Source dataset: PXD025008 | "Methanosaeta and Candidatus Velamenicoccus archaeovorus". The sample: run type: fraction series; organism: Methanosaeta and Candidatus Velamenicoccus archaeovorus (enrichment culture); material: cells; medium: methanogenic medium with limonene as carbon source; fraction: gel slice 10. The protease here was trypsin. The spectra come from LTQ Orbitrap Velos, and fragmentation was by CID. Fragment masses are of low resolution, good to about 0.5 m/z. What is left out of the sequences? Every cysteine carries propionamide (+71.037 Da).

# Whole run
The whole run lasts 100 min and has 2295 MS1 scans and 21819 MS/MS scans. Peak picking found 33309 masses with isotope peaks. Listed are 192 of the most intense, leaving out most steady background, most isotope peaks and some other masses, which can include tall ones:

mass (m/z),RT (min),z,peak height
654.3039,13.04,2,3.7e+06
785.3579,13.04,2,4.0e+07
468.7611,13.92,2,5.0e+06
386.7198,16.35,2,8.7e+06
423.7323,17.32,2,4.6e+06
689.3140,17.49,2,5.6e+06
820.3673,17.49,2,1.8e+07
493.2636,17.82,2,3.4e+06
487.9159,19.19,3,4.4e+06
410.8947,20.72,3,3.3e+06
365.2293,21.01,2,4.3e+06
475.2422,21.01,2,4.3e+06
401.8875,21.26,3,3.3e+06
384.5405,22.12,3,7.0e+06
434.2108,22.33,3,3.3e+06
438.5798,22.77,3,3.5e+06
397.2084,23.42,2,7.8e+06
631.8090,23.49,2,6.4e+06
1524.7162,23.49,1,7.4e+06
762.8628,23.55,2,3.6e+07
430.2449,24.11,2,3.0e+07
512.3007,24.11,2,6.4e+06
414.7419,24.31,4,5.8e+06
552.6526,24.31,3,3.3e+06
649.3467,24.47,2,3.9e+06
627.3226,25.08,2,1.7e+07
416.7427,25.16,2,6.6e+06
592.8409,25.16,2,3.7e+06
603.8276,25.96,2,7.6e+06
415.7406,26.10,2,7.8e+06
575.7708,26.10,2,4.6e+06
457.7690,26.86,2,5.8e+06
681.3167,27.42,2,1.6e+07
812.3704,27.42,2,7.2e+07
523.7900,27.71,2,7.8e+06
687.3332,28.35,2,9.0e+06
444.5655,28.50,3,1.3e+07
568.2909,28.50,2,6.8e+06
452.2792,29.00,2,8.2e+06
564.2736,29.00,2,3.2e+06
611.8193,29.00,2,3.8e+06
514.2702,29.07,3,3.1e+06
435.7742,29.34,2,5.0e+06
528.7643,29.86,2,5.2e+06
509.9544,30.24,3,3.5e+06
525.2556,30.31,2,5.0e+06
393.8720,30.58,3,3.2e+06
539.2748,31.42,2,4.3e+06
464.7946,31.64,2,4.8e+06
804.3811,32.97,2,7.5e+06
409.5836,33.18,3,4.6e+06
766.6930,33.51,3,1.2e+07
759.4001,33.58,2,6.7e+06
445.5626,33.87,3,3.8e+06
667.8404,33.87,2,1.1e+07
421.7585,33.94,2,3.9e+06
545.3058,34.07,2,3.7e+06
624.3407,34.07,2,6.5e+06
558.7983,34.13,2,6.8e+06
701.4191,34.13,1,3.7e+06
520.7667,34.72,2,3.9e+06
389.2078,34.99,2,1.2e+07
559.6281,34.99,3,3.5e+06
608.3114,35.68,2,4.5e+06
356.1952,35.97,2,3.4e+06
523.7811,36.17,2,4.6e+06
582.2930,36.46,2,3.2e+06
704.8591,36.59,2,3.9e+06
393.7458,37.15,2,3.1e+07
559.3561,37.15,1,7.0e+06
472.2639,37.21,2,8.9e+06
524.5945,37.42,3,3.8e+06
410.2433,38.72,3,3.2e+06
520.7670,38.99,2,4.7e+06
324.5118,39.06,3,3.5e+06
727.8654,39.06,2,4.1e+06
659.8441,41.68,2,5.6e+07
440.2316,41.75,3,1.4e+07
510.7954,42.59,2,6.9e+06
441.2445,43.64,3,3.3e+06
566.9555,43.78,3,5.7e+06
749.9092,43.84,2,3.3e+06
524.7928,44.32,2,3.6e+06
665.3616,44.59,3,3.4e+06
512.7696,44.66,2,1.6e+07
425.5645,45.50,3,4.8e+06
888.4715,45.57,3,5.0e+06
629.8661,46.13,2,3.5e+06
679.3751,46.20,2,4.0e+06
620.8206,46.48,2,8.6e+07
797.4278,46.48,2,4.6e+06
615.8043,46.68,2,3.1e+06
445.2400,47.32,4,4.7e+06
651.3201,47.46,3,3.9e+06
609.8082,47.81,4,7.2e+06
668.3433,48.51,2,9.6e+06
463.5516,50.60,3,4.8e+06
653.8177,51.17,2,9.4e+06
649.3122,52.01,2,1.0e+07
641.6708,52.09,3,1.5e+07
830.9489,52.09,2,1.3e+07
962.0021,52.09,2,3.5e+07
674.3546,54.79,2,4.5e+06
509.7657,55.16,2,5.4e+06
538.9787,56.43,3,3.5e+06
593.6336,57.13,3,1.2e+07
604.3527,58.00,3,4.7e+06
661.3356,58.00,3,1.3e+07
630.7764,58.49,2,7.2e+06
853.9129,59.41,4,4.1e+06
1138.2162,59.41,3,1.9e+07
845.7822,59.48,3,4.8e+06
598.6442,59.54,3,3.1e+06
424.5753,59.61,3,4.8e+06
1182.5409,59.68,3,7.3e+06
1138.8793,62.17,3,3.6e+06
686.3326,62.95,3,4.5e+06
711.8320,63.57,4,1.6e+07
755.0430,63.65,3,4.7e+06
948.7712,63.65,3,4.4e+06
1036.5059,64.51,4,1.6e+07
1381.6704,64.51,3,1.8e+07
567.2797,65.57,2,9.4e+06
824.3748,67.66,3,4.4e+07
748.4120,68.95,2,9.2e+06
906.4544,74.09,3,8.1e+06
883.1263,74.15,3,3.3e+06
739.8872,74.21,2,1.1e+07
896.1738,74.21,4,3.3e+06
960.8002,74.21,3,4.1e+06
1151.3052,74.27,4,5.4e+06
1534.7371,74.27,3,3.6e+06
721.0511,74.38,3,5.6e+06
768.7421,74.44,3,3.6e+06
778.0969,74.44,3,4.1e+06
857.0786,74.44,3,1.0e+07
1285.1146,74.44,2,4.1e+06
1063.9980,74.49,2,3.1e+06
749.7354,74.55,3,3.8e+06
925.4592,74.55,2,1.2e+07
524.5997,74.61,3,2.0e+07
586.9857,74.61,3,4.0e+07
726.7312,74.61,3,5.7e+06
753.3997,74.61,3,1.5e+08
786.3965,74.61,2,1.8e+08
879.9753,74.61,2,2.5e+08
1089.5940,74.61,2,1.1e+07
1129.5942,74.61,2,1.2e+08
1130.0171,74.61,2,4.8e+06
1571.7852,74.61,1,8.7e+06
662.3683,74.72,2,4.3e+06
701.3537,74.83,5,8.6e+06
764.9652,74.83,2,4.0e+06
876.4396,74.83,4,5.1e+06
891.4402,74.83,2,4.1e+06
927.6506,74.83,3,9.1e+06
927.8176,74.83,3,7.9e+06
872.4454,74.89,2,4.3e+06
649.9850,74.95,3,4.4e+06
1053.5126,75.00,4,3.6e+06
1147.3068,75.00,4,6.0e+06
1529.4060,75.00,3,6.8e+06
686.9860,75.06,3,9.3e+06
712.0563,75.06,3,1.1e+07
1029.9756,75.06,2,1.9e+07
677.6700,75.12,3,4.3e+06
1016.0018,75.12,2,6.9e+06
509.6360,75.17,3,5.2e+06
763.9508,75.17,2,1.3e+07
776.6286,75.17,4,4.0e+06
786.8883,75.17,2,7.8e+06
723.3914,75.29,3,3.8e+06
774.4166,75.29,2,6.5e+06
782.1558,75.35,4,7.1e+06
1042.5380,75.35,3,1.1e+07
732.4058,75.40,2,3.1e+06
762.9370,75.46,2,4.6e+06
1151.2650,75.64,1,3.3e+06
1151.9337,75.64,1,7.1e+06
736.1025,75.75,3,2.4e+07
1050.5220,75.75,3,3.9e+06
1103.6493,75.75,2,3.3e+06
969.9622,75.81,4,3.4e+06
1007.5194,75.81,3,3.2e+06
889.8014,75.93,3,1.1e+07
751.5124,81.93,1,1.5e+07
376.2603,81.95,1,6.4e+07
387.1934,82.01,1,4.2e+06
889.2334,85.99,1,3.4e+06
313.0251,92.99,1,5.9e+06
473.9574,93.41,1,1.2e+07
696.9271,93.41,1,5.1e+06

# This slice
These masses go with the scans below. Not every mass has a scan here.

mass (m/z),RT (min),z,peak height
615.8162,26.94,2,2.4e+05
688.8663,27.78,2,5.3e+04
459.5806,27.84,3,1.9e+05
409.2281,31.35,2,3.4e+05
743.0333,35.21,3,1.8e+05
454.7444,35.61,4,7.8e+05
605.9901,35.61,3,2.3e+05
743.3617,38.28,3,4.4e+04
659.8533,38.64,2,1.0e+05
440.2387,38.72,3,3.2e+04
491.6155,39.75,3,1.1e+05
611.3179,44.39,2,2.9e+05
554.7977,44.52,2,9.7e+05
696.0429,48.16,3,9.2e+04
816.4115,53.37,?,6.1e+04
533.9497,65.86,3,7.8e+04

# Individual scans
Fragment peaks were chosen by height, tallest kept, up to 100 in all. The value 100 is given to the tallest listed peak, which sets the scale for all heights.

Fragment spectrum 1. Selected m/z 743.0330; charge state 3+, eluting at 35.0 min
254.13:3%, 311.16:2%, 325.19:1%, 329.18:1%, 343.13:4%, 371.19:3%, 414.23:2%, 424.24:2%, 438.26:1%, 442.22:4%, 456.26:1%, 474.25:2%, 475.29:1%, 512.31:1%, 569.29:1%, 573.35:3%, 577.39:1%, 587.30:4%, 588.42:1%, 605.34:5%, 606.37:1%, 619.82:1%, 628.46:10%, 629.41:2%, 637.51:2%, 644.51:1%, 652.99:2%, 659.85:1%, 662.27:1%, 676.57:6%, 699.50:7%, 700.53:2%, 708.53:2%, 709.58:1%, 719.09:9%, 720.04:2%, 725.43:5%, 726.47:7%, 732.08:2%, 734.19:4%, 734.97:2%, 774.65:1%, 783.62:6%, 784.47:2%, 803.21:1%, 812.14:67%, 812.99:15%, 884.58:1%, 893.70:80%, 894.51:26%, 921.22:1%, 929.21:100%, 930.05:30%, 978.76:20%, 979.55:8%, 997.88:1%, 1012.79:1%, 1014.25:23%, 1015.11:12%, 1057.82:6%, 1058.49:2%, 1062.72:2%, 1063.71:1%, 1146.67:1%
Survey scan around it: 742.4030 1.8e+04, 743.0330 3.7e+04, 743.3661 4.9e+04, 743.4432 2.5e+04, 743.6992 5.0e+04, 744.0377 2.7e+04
Possible sequences:
  LSAVAYGEYQPVASNDTKEGK: 0.99
Fragment ions: b3-H2O (254.13); b4 (371.19); a5 (414.23); b5 (442.22); y11++ (573.35); b6-H2O (587.30); b6-H2O 13C (588.42); b6 (605.34); b6 13C (606.37); y12-H2O++ (628.46); y12++ (637.51); y19+++ (676.57); y13++ or b14++ (719.09); y14++ (783.62); y15++ (812.14); y16++ (893.70); y17++ (929.21); y18++ (978.76); y19++ (1014.25); y20++ (1057.82)

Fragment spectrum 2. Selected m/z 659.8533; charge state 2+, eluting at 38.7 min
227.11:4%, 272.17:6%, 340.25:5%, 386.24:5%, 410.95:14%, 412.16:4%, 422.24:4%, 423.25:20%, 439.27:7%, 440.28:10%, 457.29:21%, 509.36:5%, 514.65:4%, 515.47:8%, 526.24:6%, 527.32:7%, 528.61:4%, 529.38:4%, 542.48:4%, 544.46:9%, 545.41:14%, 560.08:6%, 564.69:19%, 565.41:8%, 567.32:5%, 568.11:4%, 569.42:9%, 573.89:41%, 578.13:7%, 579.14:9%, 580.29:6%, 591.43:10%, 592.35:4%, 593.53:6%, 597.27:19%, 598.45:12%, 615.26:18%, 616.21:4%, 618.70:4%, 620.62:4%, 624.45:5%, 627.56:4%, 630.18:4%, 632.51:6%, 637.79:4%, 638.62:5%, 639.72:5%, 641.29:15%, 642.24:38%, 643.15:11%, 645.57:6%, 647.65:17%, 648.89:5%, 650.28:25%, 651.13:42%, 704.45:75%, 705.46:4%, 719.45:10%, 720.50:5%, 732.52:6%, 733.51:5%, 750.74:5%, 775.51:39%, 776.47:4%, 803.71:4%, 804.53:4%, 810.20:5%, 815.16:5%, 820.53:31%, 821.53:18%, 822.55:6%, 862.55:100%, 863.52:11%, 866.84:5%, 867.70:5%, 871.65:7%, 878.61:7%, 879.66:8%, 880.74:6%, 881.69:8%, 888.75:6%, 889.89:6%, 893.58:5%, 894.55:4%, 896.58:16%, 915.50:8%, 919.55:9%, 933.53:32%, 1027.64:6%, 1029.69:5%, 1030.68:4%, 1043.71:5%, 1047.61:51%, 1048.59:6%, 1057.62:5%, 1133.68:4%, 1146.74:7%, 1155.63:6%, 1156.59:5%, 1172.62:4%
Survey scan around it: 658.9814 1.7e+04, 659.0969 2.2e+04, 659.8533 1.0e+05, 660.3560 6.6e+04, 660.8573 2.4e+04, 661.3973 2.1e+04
Possible sequences:
  TAVNASAPAIFEK: 0.99
Fragment ions: b3 (272.17); b4 (386.24); y3 (423.25); b5-H2O (439.27); b5-NH3 (440.28); b5 (457.29); b6-H2O (526.24); b6-NH3 (527.32); b6 (544.46); y11++ (573.89); b7-H2O (597.27); b7 (615.26); b7 13C (616.21); p-H2O++ (651.13); y6 (704.45); y6 13C (705.46); y7 (775.51); y7 13C (776.47); y8 (862.55); y8 13C (863.52); b10-H2O (878.61); b10 (896.58); y9-H2O (915.50); y9 (933.53); b11 (1043.71); y10 (1047.61); y10 13C (1048.59); y11 (1146.74); b12-NH3 (1155.63); b12-NH3 13C (1156.59); b12 (1172.62)

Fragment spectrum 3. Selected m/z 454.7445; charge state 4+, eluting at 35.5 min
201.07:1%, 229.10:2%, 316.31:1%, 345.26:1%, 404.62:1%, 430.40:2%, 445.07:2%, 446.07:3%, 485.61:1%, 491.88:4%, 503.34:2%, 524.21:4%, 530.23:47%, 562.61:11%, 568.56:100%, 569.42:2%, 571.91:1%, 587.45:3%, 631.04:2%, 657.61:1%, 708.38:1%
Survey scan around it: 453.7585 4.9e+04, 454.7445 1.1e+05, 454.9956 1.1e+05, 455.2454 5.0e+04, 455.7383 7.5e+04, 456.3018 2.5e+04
Possible sequences:
  IDDNTRIEIDKSAIGR: 0.90
Fragment ions: y13+++ (491.88); y14+++ (530.23); y15-H2O+++ (562.61); y15+++ (568.56)

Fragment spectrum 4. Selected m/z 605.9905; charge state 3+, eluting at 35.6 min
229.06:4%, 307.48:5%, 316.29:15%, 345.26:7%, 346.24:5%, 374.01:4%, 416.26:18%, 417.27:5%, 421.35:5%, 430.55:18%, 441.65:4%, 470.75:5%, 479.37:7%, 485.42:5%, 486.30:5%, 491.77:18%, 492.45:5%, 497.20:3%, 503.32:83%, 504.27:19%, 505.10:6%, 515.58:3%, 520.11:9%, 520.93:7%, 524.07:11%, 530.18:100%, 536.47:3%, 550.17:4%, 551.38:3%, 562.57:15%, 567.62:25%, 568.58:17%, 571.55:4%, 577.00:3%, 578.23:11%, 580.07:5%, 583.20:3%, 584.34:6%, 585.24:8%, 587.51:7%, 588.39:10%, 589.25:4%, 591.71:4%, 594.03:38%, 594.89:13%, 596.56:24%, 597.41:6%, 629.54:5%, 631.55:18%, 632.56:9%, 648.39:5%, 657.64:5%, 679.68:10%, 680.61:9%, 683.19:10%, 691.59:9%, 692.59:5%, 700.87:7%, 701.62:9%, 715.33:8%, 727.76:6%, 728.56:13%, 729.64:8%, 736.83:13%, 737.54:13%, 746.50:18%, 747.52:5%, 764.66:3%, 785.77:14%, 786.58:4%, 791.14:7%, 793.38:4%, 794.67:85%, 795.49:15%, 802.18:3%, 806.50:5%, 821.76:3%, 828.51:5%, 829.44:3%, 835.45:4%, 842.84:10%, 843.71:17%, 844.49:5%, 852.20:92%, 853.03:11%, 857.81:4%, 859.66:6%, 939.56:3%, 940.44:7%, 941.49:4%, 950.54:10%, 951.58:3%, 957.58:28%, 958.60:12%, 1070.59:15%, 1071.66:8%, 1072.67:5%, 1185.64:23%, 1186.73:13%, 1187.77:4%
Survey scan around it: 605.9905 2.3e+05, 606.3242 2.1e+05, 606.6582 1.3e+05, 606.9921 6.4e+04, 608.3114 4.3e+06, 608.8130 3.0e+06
Possible sequences:
  IDDNTRIEIDKSAIGR: 0.99
Fragment ions: y6++ or a3 (316.29); y3 (345.26); y4 (416.26); y4 13C (417.27); y8++ (430.55); b8++ (479.37); y5 (503.32); y5 13C (504.27); y14+++ (530.18); y11++ (629.54); y6 (631.55); y6 13C (632.56); b12++ (700.87); b6 (715.33); y13++ or b13++ (736.83); y7 (746.50); y7 13C (747.52); y14++ (794.67); b7 (828.51); b7 13C (829.44); y15++ (852.20); y8 (859.66); b8 (957.58); b8 13C (958.60); b9 (1070.59); b9 13C (1071.66); b10 (1185.64); b10 13C (1186.73)

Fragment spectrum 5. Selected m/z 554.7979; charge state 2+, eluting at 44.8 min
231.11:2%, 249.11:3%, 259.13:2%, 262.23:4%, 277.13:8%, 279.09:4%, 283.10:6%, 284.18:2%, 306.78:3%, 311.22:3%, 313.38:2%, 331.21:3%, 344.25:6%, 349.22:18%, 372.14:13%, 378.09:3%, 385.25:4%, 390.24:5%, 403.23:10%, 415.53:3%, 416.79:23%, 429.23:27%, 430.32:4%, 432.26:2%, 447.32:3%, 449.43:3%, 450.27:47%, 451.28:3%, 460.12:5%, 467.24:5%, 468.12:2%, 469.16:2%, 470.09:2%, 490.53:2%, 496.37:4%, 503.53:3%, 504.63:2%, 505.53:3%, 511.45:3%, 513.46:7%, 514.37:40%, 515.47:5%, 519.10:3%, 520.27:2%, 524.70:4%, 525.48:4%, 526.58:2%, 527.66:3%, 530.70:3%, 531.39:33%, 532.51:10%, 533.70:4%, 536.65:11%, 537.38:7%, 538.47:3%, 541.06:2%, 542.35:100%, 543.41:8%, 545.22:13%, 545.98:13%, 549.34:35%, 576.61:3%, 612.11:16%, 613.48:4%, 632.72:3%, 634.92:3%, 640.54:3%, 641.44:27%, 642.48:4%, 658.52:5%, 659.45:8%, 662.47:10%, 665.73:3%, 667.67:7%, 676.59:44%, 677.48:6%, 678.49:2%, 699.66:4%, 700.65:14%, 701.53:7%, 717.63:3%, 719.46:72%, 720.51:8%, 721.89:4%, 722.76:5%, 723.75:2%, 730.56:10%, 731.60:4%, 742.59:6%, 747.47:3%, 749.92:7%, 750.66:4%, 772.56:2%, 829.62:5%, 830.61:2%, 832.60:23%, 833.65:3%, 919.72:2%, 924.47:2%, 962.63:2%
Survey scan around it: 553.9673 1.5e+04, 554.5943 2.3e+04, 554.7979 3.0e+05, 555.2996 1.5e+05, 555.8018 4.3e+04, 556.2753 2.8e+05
Possible sequences:
  EFIGIVTSDK: 0.99
Fragment ions: b2-H2O (259.13); y2 (262.23); b2 (277.13); y3-H2O (331.21); y3 (349.22); b3-H2O (372.14); b3 (390.24); y8++ (416.79); b4-H2O (429.23); b4-H2O 13C (430.32); y4-H2O (432.26); b4 (447.32); y4 (450.27); y4 13C (451.28); b5-H2O (542.35); b5-H2O 13C (543.41); y5 (549.34); b6-H2O (641.44); b6-H2O 13C (642.48); b6 (659.45); y6 (662.47); y7 (719.46); y7 13C (720.51); y8 (832.60); y8 13C (833.65)

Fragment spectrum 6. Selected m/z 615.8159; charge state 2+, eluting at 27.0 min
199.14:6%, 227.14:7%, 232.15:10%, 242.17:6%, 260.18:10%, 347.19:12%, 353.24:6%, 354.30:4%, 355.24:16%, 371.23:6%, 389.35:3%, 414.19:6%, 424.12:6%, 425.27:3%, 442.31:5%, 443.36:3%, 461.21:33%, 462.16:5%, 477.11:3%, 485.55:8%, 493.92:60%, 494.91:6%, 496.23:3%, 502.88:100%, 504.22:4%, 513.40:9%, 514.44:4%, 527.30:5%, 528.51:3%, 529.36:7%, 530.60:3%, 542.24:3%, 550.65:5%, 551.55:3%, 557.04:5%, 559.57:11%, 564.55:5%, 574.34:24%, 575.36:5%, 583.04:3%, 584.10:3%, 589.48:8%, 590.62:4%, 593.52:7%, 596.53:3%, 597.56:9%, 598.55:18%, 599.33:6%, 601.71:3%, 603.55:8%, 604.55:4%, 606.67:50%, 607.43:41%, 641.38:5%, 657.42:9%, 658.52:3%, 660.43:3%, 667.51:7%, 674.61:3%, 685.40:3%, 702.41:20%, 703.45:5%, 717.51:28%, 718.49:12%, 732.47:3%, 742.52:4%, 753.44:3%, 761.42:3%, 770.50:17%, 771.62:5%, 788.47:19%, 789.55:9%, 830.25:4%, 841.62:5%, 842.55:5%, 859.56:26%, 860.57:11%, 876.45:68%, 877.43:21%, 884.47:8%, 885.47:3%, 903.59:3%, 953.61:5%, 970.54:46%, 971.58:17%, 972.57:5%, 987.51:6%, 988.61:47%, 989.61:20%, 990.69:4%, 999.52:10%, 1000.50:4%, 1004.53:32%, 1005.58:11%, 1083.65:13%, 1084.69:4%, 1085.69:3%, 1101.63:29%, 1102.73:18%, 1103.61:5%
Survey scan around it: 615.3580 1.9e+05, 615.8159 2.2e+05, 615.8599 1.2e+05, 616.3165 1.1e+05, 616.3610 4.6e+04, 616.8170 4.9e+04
Possible sequences:
  LIQCQLNDGR: 0.99
Fragment ions: a2 (199.14); b2 (227.14); y2 (232.15); y3 (347.19); b3 (355.24); y4 (461.21); y4 13C (462.16); y8-H2O++ (493.92); y8++ (502.88); b4 (529.36); y9++ (559.57); y5 (574.34); y5 13C (575.36); p-H2O++ (606.67); b5 (657.42); b5 13C (658.52); y6-NH3 (685.40); y6 (702.41); y6 13C (703.45); b6-NH3 (753.44); b6 (770.50); b6 13C (771.62); y7 (876.45); y7 13C (877.43); b7 (884.47); b7 13C (885.47); y8-NH3 (987.51); b8 (999.52); b8 13C (1000.50); y8 (1004.53); y8 13C (1005.58)

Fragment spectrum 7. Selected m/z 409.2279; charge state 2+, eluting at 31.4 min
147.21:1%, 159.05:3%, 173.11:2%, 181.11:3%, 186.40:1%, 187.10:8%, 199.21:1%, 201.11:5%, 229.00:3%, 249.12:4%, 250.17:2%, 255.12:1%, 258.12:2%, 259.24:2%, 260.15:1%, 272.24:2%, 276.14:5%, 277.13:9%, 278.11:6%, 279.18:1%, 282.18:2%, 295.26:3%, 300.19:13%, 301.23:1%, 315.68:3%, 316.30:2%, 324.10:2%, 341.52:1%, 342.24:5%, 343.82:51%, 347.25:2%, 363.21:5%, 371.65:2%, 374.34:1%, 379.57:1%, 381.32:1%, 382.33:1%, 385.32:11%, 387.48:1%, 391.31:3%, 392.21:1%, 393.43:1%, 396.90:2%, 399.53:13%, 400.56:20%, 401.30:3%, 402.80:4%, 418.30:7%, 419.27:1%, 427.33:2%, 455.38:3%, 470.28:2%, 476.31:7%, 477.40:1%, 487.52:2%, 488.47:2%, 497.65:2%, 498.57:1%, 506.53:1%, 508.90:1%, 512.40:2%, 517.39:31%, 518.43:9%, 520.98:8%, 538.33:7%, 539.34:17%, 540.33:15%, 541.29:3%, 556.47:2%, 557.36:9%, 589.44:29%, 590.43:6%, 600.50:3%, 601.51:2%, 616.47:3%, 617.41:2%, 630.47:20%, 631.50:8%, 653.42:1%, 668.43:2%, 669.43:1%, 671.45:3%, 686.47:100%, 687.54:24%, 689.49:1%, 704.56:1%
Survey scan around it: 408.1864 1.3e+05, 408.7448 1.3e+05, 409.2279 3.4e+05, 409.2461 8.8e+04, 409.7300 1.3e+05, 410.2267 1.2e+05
Possible sequences:
  MPLLSEK: 0.99
Fragment ions: a2 (201.11); y2-H2O (258.12); y2 (276.14); y5++ (295.26); b3 (342.24); y6++ (343.82); y3 (363.21); p-H2O++ (400.56); b4 (455.38); y4 (476.31); y4 13C (477.40); y5 (589.44); y5 13C (590.43); y6-H2O (668.43); b6 (671.45); y6 (686.47); y6 13C (687.54)

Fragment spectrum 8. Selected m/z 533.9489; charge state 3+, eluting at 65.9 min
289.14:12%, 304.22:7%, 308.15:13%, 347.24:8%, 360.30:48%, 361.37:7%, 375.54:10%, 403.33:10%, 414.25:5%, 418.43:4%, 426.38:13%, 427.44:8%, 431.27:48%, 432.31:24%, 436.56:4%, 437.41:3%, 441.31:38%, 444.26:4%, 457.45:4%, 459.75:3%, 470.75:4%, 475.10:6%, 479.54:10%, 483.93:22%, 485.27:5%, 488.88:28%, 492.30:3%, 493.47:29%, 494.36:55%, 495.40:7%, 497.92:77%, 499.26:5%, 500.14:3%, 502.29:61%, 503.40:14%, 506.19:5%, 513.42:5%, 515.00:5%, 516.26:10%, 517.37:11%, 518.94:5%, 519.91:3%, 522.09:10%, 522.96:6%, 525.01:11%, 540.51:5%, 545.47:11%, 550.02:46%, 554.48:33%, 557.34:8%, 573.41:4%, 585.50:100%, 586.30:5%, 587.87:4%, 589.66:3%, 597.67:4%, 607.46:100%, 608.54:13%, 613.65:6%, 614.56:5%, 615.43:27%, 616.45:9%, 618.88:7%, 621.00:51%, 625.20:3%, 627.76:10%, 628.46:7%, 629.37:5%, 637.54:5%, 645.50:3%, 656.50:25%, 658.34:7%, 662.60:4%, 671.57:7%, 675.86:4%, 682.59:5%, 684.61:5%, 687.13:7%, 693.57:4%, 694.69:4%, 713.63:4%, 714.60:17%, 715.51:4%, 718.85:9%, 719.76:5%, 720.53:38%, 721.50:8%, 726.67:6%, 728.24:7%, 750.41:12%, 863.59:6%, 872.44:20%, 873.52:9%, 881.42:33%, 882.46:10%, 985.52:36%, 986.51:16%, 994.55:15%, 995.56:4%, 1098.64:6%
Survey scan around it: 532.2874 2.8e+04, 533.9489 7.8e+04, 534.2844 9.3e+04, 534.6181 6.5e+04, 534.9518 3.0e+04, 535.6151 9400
Possible sequences:
  TAEAALADEIIAAANR: 0.99
Fragment ions: y2 (289.14); y3 (360.30); y3 13C (361.37); y4-NH3 (414.25); y4 (431.27); b5 (444.26); b10++ (493.47); y5 (502.29); y5 13C (503.40); b11++ (550.02); b6 (557.34); b12++ (585.50); y6 (615.43); y6 13C (616.45); b13++ (621.00); b7 (628.46); b14++ (656.50); y14++ (714.60); b9 (872.44); b9 13C (873.52); b10 (985.52); b10 13C (986.51); b11 (1098.64)

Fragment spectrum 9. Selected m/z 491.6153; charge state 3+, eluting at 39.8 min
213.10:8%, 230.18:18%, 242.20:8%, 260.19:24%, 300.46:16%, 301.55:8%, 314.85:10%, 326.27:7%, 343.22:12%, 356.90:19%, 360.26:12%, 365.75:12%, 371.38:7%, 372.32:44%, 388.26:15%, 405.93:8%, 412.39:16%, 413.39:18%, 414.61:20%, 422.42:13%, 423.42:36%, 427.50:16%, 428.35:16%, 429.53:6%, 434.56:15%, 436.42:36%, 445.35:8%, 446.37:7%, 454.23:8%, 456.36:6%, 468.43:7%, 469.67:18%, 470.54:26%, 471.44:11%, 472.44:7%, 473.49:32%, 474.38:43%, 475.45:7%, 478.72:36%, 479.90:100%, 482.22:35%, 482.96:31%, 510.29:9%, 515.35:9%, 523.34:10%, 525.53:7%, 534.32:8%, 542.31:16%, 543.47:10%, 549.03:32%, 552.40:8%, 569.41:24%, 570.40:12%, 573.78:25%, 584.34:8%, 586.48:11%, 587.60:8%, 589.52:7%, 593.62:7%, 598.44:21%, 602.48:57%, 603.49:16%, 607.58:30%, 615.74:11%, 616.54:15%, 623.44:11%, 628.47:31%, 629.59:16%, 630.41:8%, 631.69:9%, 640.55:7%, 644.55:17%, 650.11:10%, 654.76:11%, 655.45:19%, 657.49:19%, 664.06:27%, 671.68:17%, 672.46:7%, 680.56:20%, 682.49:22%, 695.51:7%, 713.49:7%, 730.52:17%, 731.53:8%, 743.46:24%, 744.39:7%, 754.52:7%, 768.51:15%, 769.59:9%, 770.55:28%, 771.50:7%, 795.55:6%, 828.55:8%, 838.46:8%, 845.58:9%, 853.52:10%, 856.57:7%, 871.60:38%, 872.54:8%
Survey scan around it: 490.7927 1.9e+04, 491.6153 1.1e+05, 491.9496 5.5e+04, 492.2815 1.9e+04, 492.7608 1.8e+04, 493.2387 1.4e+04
Possible sequences:
  IKDASIDQLTQIK: 0.99
Fragment ions: y2 (260.19); b6++ (314.85); y6++ (365.75); b7++ (372.32); y3 (388.26); y7++ (423.42); b8++ (436.42); y8++ (479.90); b5 (515.35); y9++ (523.34); y5 (602.48); y5 13C (603.49); b11++ (607.58); y11++ (616.54); b6 (628.47); b6 13C (629.59); b12++ (664.06); y12++ (680.56); y6-NH3 (713.49); y6 (730.52); y6 13C (731.53); b7 (743.46); b7 13C (744.39); y7 (845.58); b8-H2O (853.52); b8 (871.60); b8 13C (872.54)

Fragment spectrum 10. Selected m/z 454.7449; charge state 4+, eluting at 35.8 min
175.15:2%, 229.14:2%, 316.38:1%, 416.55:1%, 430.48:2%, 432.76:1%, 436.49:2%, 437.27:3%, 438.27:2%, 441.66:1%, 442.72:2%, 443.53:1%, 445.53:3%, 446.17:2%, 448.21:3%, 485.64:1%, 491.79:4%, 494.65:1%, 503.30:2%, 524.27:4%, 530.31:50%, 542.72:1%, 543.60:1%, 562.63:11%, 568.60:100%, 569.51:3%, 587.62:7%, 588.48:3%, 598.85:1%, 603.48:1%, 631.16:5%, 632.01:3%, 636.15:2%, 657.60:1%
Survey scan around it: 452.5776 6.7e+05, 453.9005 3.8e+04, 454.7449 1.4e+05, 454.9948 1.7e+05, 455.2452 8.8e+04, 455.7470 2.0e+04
Possible sequences:
  IDDNTRIEIDKSAIGR: 0.99
Fragment ions: b2 (229.14); y14+++ (530.31); y15-H2O+++ or y15-NH3+++ (562.63); y15+++ (568.60)

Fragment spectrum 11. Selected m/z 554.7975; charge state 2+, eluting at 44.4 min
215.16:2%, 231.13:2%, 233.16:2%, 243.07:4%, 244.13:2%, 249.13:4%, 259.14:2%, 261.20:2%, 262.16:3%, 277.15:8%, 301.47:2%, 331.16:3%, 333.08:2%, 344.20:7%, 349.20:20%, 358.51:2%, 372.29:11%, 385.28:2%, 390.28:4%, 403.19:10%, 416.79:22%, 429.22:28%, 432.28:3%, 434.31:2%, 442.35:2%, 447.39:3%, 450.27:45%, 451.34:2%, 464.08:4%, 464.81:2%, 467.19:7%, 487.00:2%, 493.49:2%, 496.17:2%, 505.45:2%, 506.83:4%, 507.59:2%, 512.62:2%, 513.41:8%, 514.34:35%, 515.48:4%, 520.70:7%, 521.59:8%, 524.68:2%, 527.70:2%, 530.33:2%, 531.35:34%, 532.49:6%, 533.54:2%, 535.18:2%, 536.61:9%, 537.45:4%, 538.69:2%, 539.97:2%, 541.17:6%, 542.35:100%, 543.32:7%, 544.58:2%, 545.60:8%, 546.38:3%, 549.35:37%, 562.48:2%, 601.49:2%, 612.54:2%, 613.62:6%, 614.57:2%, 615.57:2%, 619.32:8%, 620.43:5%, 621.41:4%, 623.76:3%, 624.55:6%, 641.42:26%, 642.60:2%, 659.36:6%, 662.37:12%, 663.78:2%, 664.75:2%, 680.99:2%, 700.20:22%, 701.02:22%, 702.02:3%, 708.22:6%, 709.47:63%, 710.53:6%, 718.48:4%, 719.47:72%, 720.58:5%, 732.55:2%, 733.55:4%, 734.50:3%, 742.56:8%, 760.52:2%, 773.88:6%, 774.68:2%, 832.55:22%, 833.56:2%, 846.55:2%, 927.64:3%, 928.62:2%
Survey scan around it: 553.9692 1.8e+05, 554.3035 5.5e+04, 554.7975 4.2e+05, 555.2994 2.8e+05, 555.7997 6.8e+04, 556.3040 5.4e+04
The same precursor as scan 5 and at about the same time. Shared peaks include that scan's y2, y3, y4, y5, y6, y7, y8 and y8++.
Possible sequences:
  EFIGIVTSDK: 0.99
Fragment ions: a2 (249.13); b2-H2O (259.14); y2 (262.16); b2 (277.15); y3-H2O (331.16); y3 (349.20); b3-H2O (372.29); b3 (390.28); y8++ (416.79); b4-H2O (429.22); y4-H2O (432.28); b4 (447.39); y4 (450.27); y4 13C (451.34); b5-H2O (542.35); b5-H2O 13C (543.32); y5 (549.35); b6-H2O (641.42); b6-H2O 13C (642.60); b6 (659.36); y6 (662.37); y7 (719.47); y7 13C (720.58); b7-H2O (742.56); b7 (760.52); y8 (832.55); y8 13C (833.56)

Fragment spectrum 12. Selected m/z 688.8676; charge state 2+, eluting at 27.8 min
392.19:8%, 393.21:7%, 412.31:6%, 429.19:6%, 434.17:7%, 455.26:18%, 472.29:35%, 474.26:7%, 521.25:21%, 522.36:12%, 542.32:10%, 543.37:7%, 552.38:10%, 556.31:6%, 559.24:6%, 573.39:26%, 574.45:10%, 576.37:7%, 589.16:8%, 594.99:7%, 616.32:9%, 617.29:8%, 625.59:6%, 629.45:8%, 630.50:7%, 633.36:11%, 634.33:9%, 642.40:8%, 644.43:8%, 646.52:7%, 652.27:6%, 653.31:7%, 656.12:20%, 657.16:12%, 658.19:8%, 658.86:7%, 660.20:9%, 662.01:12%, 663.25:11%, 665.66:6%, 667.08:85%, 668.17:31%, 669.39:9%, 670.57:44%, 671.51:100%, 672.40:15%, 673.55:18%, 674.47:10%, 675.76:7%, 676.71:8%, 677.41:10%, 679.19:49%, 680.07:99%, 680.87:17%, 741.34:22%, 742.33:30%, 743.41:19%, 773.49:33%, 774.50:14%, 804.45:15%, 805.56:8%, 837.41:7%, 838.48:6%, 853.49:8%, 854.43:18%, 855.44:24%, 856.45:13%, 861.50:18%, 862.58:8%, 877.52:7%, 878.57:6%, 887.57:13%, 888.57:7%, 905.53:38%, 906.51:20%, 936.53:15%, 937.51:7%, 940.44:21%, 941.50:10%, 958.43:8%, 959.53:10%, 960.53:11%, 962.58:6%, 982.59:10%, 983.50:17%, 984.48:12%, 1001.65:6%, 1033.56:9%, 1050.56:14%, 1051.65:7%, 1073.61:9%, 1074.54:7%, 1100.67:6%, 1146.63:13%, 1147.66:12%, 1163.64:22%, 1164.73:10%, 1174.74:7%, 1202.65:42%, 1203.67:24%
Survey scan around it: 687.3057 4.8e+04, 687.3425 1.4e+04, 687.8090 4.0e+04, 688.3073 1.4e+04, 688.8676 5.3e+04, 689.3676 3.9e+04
Possible sequences:
  GRLNYSLTPAER: 0.99
Fragment ions: y4-NH3 (455.26); y4 (472.29); y5-NH3 (556.31); y5 (573.39); y5 13C (574.45); a5 (576.37); p-H2O++ (680.07); y7 (773.49); y7 13C (774.50); b7 (804.45); b7 13C (805.56); a8 (877.52); b8-H2O (887.57); b8 (905.53); b8 13C (906.51); y8 (936.53); y8 13C (937.51); y9-NH3 (1033.56); y9 (1050.56); y9 13C (1051.65); b10 (1073.61); b10 13C (1074.54); y10-NH3 (1146.63); y10-NH3 13C (1147.66); y10 (1163.64); y10 13C (1164.73); b11 (1202.65); b11 13C (1203.67)

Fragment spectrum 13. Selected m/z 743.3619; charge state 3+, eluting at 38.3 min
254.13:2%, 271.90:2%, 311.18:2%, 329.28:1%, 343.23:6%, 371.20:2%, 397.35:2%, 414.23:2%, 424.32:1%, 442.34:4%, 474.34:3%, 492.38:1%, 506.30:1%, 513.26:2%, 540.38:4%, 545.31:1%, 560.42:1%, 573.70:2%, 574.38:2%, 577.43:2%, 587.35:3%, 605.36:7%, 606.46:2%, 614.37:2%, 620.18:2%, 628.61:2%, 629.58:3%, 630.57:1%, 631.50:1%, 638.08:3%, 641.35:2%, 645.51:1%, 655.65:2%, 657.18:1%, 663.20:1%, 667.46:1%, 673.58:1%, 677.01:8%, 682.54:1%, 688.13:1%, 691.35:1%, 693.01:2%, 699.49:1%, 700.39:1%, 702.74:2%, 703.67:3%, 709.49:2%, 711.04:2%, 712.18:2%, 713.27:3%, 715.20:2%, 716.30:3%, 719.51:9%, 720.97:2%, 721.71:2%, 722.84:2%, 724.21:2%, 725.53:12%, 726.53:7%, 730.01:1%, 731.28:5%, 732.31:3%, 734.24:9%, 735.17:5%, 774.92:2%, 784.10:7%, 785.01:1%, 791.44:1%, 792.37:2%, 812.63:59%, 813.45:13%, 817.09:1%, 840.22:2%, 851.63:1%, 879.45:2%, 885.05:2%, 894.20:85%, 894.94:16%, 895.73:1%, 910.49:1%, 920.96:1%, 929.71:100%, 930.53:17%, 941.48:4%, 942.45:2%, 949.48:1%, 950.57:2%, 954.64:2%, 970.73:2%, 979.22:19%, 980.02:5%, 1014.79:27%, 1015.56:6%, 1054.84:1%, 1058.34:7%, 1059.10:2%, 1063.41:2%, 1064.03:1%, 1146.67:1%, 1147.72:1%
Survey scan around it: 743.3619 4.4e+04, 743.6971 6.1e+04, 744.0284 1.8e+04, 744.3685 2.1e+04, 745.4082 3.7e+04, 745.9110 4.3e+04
Against scan 1, this peptide measures about 0.99 Da heavier. The peaks in common include that scan's b4, b5, b6, y14++, y15++, y16++, y18++ and y19+++.
Possible sequences:
  LSAVAYGEYQPVASN[Deamidated]DTKEGK: 0.95
Fragment ions: b3-H2O (254.13); b4 (371.20); b5 (442.34); b6-H2O (587.35); b6 (605.36); b6 13C (606.46); y12++ (638.08); y19+++ (677.01); y13++ (719.51); y14++ (784.10); y15++ (812.63); y16++ (894.20); y17++ (929.71); y18++ (979.22); y19++ (1014.79)

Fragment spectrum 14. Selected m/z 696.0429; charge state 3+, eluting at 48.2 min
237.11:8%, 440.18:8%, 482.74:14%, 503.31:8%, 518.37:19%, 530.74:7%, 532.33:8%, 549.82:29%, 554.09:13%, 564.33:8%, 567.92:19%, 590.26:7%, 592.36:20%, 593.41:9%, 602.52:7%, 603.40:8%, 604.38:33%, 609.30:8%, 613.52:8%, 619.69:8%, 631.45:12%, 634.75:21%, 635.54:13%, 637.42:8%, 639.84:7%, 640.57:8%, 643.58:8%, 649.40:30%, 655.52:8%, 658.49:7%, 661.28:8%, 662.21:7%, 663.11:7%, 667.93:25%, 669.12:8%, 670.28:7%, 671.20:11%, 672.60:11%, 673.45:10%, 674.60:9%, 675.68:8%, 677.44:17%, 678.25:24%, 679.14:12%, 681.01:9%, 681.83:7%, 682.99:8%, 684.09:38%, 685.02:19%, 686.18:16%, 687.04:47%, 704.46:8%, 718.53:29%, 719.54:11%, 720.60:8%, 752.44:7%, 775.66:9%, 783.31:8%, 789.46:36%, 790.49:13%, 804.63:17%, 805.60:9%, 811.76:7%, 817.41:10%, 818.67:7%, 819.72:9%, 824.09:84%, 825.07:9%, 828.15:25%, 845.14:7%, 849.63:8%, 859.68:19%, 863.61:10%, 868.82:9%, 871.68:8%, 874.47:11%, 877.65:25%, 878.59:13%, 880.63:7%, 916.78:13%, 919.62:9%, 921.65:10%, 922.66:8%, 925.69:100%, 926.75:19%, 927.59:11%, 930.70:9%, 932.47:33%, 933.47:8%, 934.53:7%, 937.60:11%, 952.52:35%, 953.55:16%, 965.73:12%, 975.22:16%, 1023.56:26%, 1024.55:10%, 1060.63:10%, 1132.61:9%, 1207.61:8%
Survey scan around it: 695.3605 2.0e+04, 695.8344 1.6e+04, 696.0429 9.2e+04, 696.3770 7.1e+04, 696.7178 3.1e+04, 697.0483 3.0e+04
Possible sequences:
  HVIELKEDVAYASQAVVSK: 0.99
Fragment ions: b2 (237.11); b8++ (482.74); y5 (503.31); b9++ (532.33); a5 (564.33); b10++ (567.92); b5 (592.36); b5 13C (593.41); y6 (631.45); b11++ (649.40); y13++ (684.09); y7 (718.53); y7 13C (719.54); y8 (789.46); y8 13C (790.49); y15++ (804.63); b15++ (828.15); b16++ (877.65); y17++ (925.69); y9 (952.52); y9 13C (953.55); y18++ (975.22); y10 (1023.56); y10 13C (1024.55)

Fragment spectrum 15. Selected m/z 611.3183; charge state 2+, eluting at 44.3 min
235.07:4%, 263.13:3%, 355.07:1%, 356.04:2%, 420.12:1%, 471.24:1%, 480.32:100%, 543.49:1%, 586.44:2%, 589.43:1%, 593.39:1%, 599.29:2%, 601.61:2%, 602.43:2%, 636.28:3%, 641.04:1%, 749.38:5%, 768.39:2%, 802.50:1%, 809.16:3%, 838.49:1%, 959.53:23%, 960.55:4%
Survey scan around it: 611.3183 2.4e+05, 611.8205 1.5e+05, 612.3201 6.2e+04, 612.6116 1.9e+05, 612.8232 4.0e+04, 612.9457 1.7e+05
Possible sequences:
  YVPIITDGGMR: 0.90
Fragment ions: a2 (235.07); b2 (263.13); y9++ (480.32); b5 (586.44); p-H2O++ (602.43); y6 (636.28); y7 (749.38); b7 (802.50); y9 (959.53); y9 13C (960.55)

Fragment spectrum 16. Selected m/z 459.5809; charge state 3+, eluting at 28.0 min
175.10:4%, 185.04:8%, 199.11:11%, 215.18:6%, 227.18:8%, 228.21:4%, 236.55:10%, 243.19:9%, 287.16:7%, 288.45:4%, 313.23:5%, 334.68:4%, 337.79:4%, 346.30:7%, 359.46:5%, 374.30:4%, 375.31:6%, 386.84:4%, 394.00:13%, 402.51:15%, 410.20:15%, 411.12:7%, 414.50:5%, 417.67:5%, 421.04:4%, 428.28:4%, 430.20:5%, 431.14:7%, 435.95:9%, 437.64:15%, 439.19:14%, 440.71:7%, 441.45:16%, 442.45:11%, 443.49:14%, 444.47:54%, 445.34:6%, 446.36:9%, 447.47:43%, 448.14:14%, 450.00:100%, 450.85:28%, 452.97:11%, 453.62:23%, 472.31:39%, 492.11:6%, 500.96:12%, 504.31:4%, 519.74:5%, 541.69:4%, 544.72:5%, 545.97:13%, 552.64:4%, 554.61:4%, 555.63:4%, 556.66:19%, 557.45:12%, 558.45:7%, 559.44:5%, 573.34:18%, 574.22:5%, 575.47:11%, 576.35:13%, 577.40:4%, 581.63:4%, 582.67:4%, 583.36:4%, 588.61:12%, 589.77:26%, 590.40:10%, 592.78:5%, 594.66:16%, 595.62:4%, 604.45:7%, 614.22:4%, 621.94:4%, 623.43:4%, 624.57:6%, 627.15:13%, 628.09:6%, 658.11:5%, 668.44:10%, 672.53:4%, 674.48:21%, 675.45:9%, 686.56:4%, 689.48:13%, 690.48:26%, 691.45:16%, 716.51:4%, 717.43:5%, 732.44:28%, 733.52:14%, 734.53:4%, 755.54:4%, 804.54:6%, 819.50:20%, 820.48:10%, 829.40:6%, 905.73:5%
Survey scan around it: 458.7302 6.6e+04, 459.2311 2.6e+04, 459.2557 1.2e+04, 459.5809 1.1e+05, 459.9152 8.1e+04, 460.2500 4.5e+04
The same neutral mass as scan 12, at another charge and at about the same time. The peaks in common include scan 12's b7, y4 and y5.
Possible sequences:
  GRLNYSLTPAER: 0.99
Fragment ions: y1 (175.10); y3 (375.31); b7-H2O++ (394.00); b4 (441.45); b8-H2O++ (444.47); y4 (472.31); y5 (573.34); y5 13C (574.22); b5 (604.45); y6 (686.56); b7 (804.54)

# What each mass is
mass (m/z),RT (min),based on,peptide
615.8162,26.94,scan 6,LIQCQLNDGR
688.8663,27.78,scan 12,GRLNYSLTPAER
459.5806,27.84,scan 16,GRLNYSLTPAER
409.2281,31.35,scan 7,MPLLSEK
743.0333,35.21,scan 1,LSAVAYGEYQPVASNDTKEGK
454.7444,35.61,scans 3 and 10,IDDNTRIEIDKSAIGR
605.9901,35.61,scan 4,IDDNTRIEIDKSAIGR
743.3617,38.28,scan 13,LSAVAYGEYQPVASN[Deamidated]DTKEGK
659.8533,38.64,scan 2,TAVNASAPAIFEK
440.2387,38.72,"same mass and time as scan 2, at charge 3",TAVNASAPAIFEK
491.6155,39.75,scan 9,IKDASIDQLTQIK
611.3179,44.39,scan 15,YVPIITDGGMR
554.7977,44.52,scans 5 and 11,EFIGIVTSDK
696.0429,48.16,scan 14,HVIELKEDVAYASQAVVSK
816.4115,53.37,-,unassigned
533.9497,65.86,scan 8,TAEAALADEIIAAANR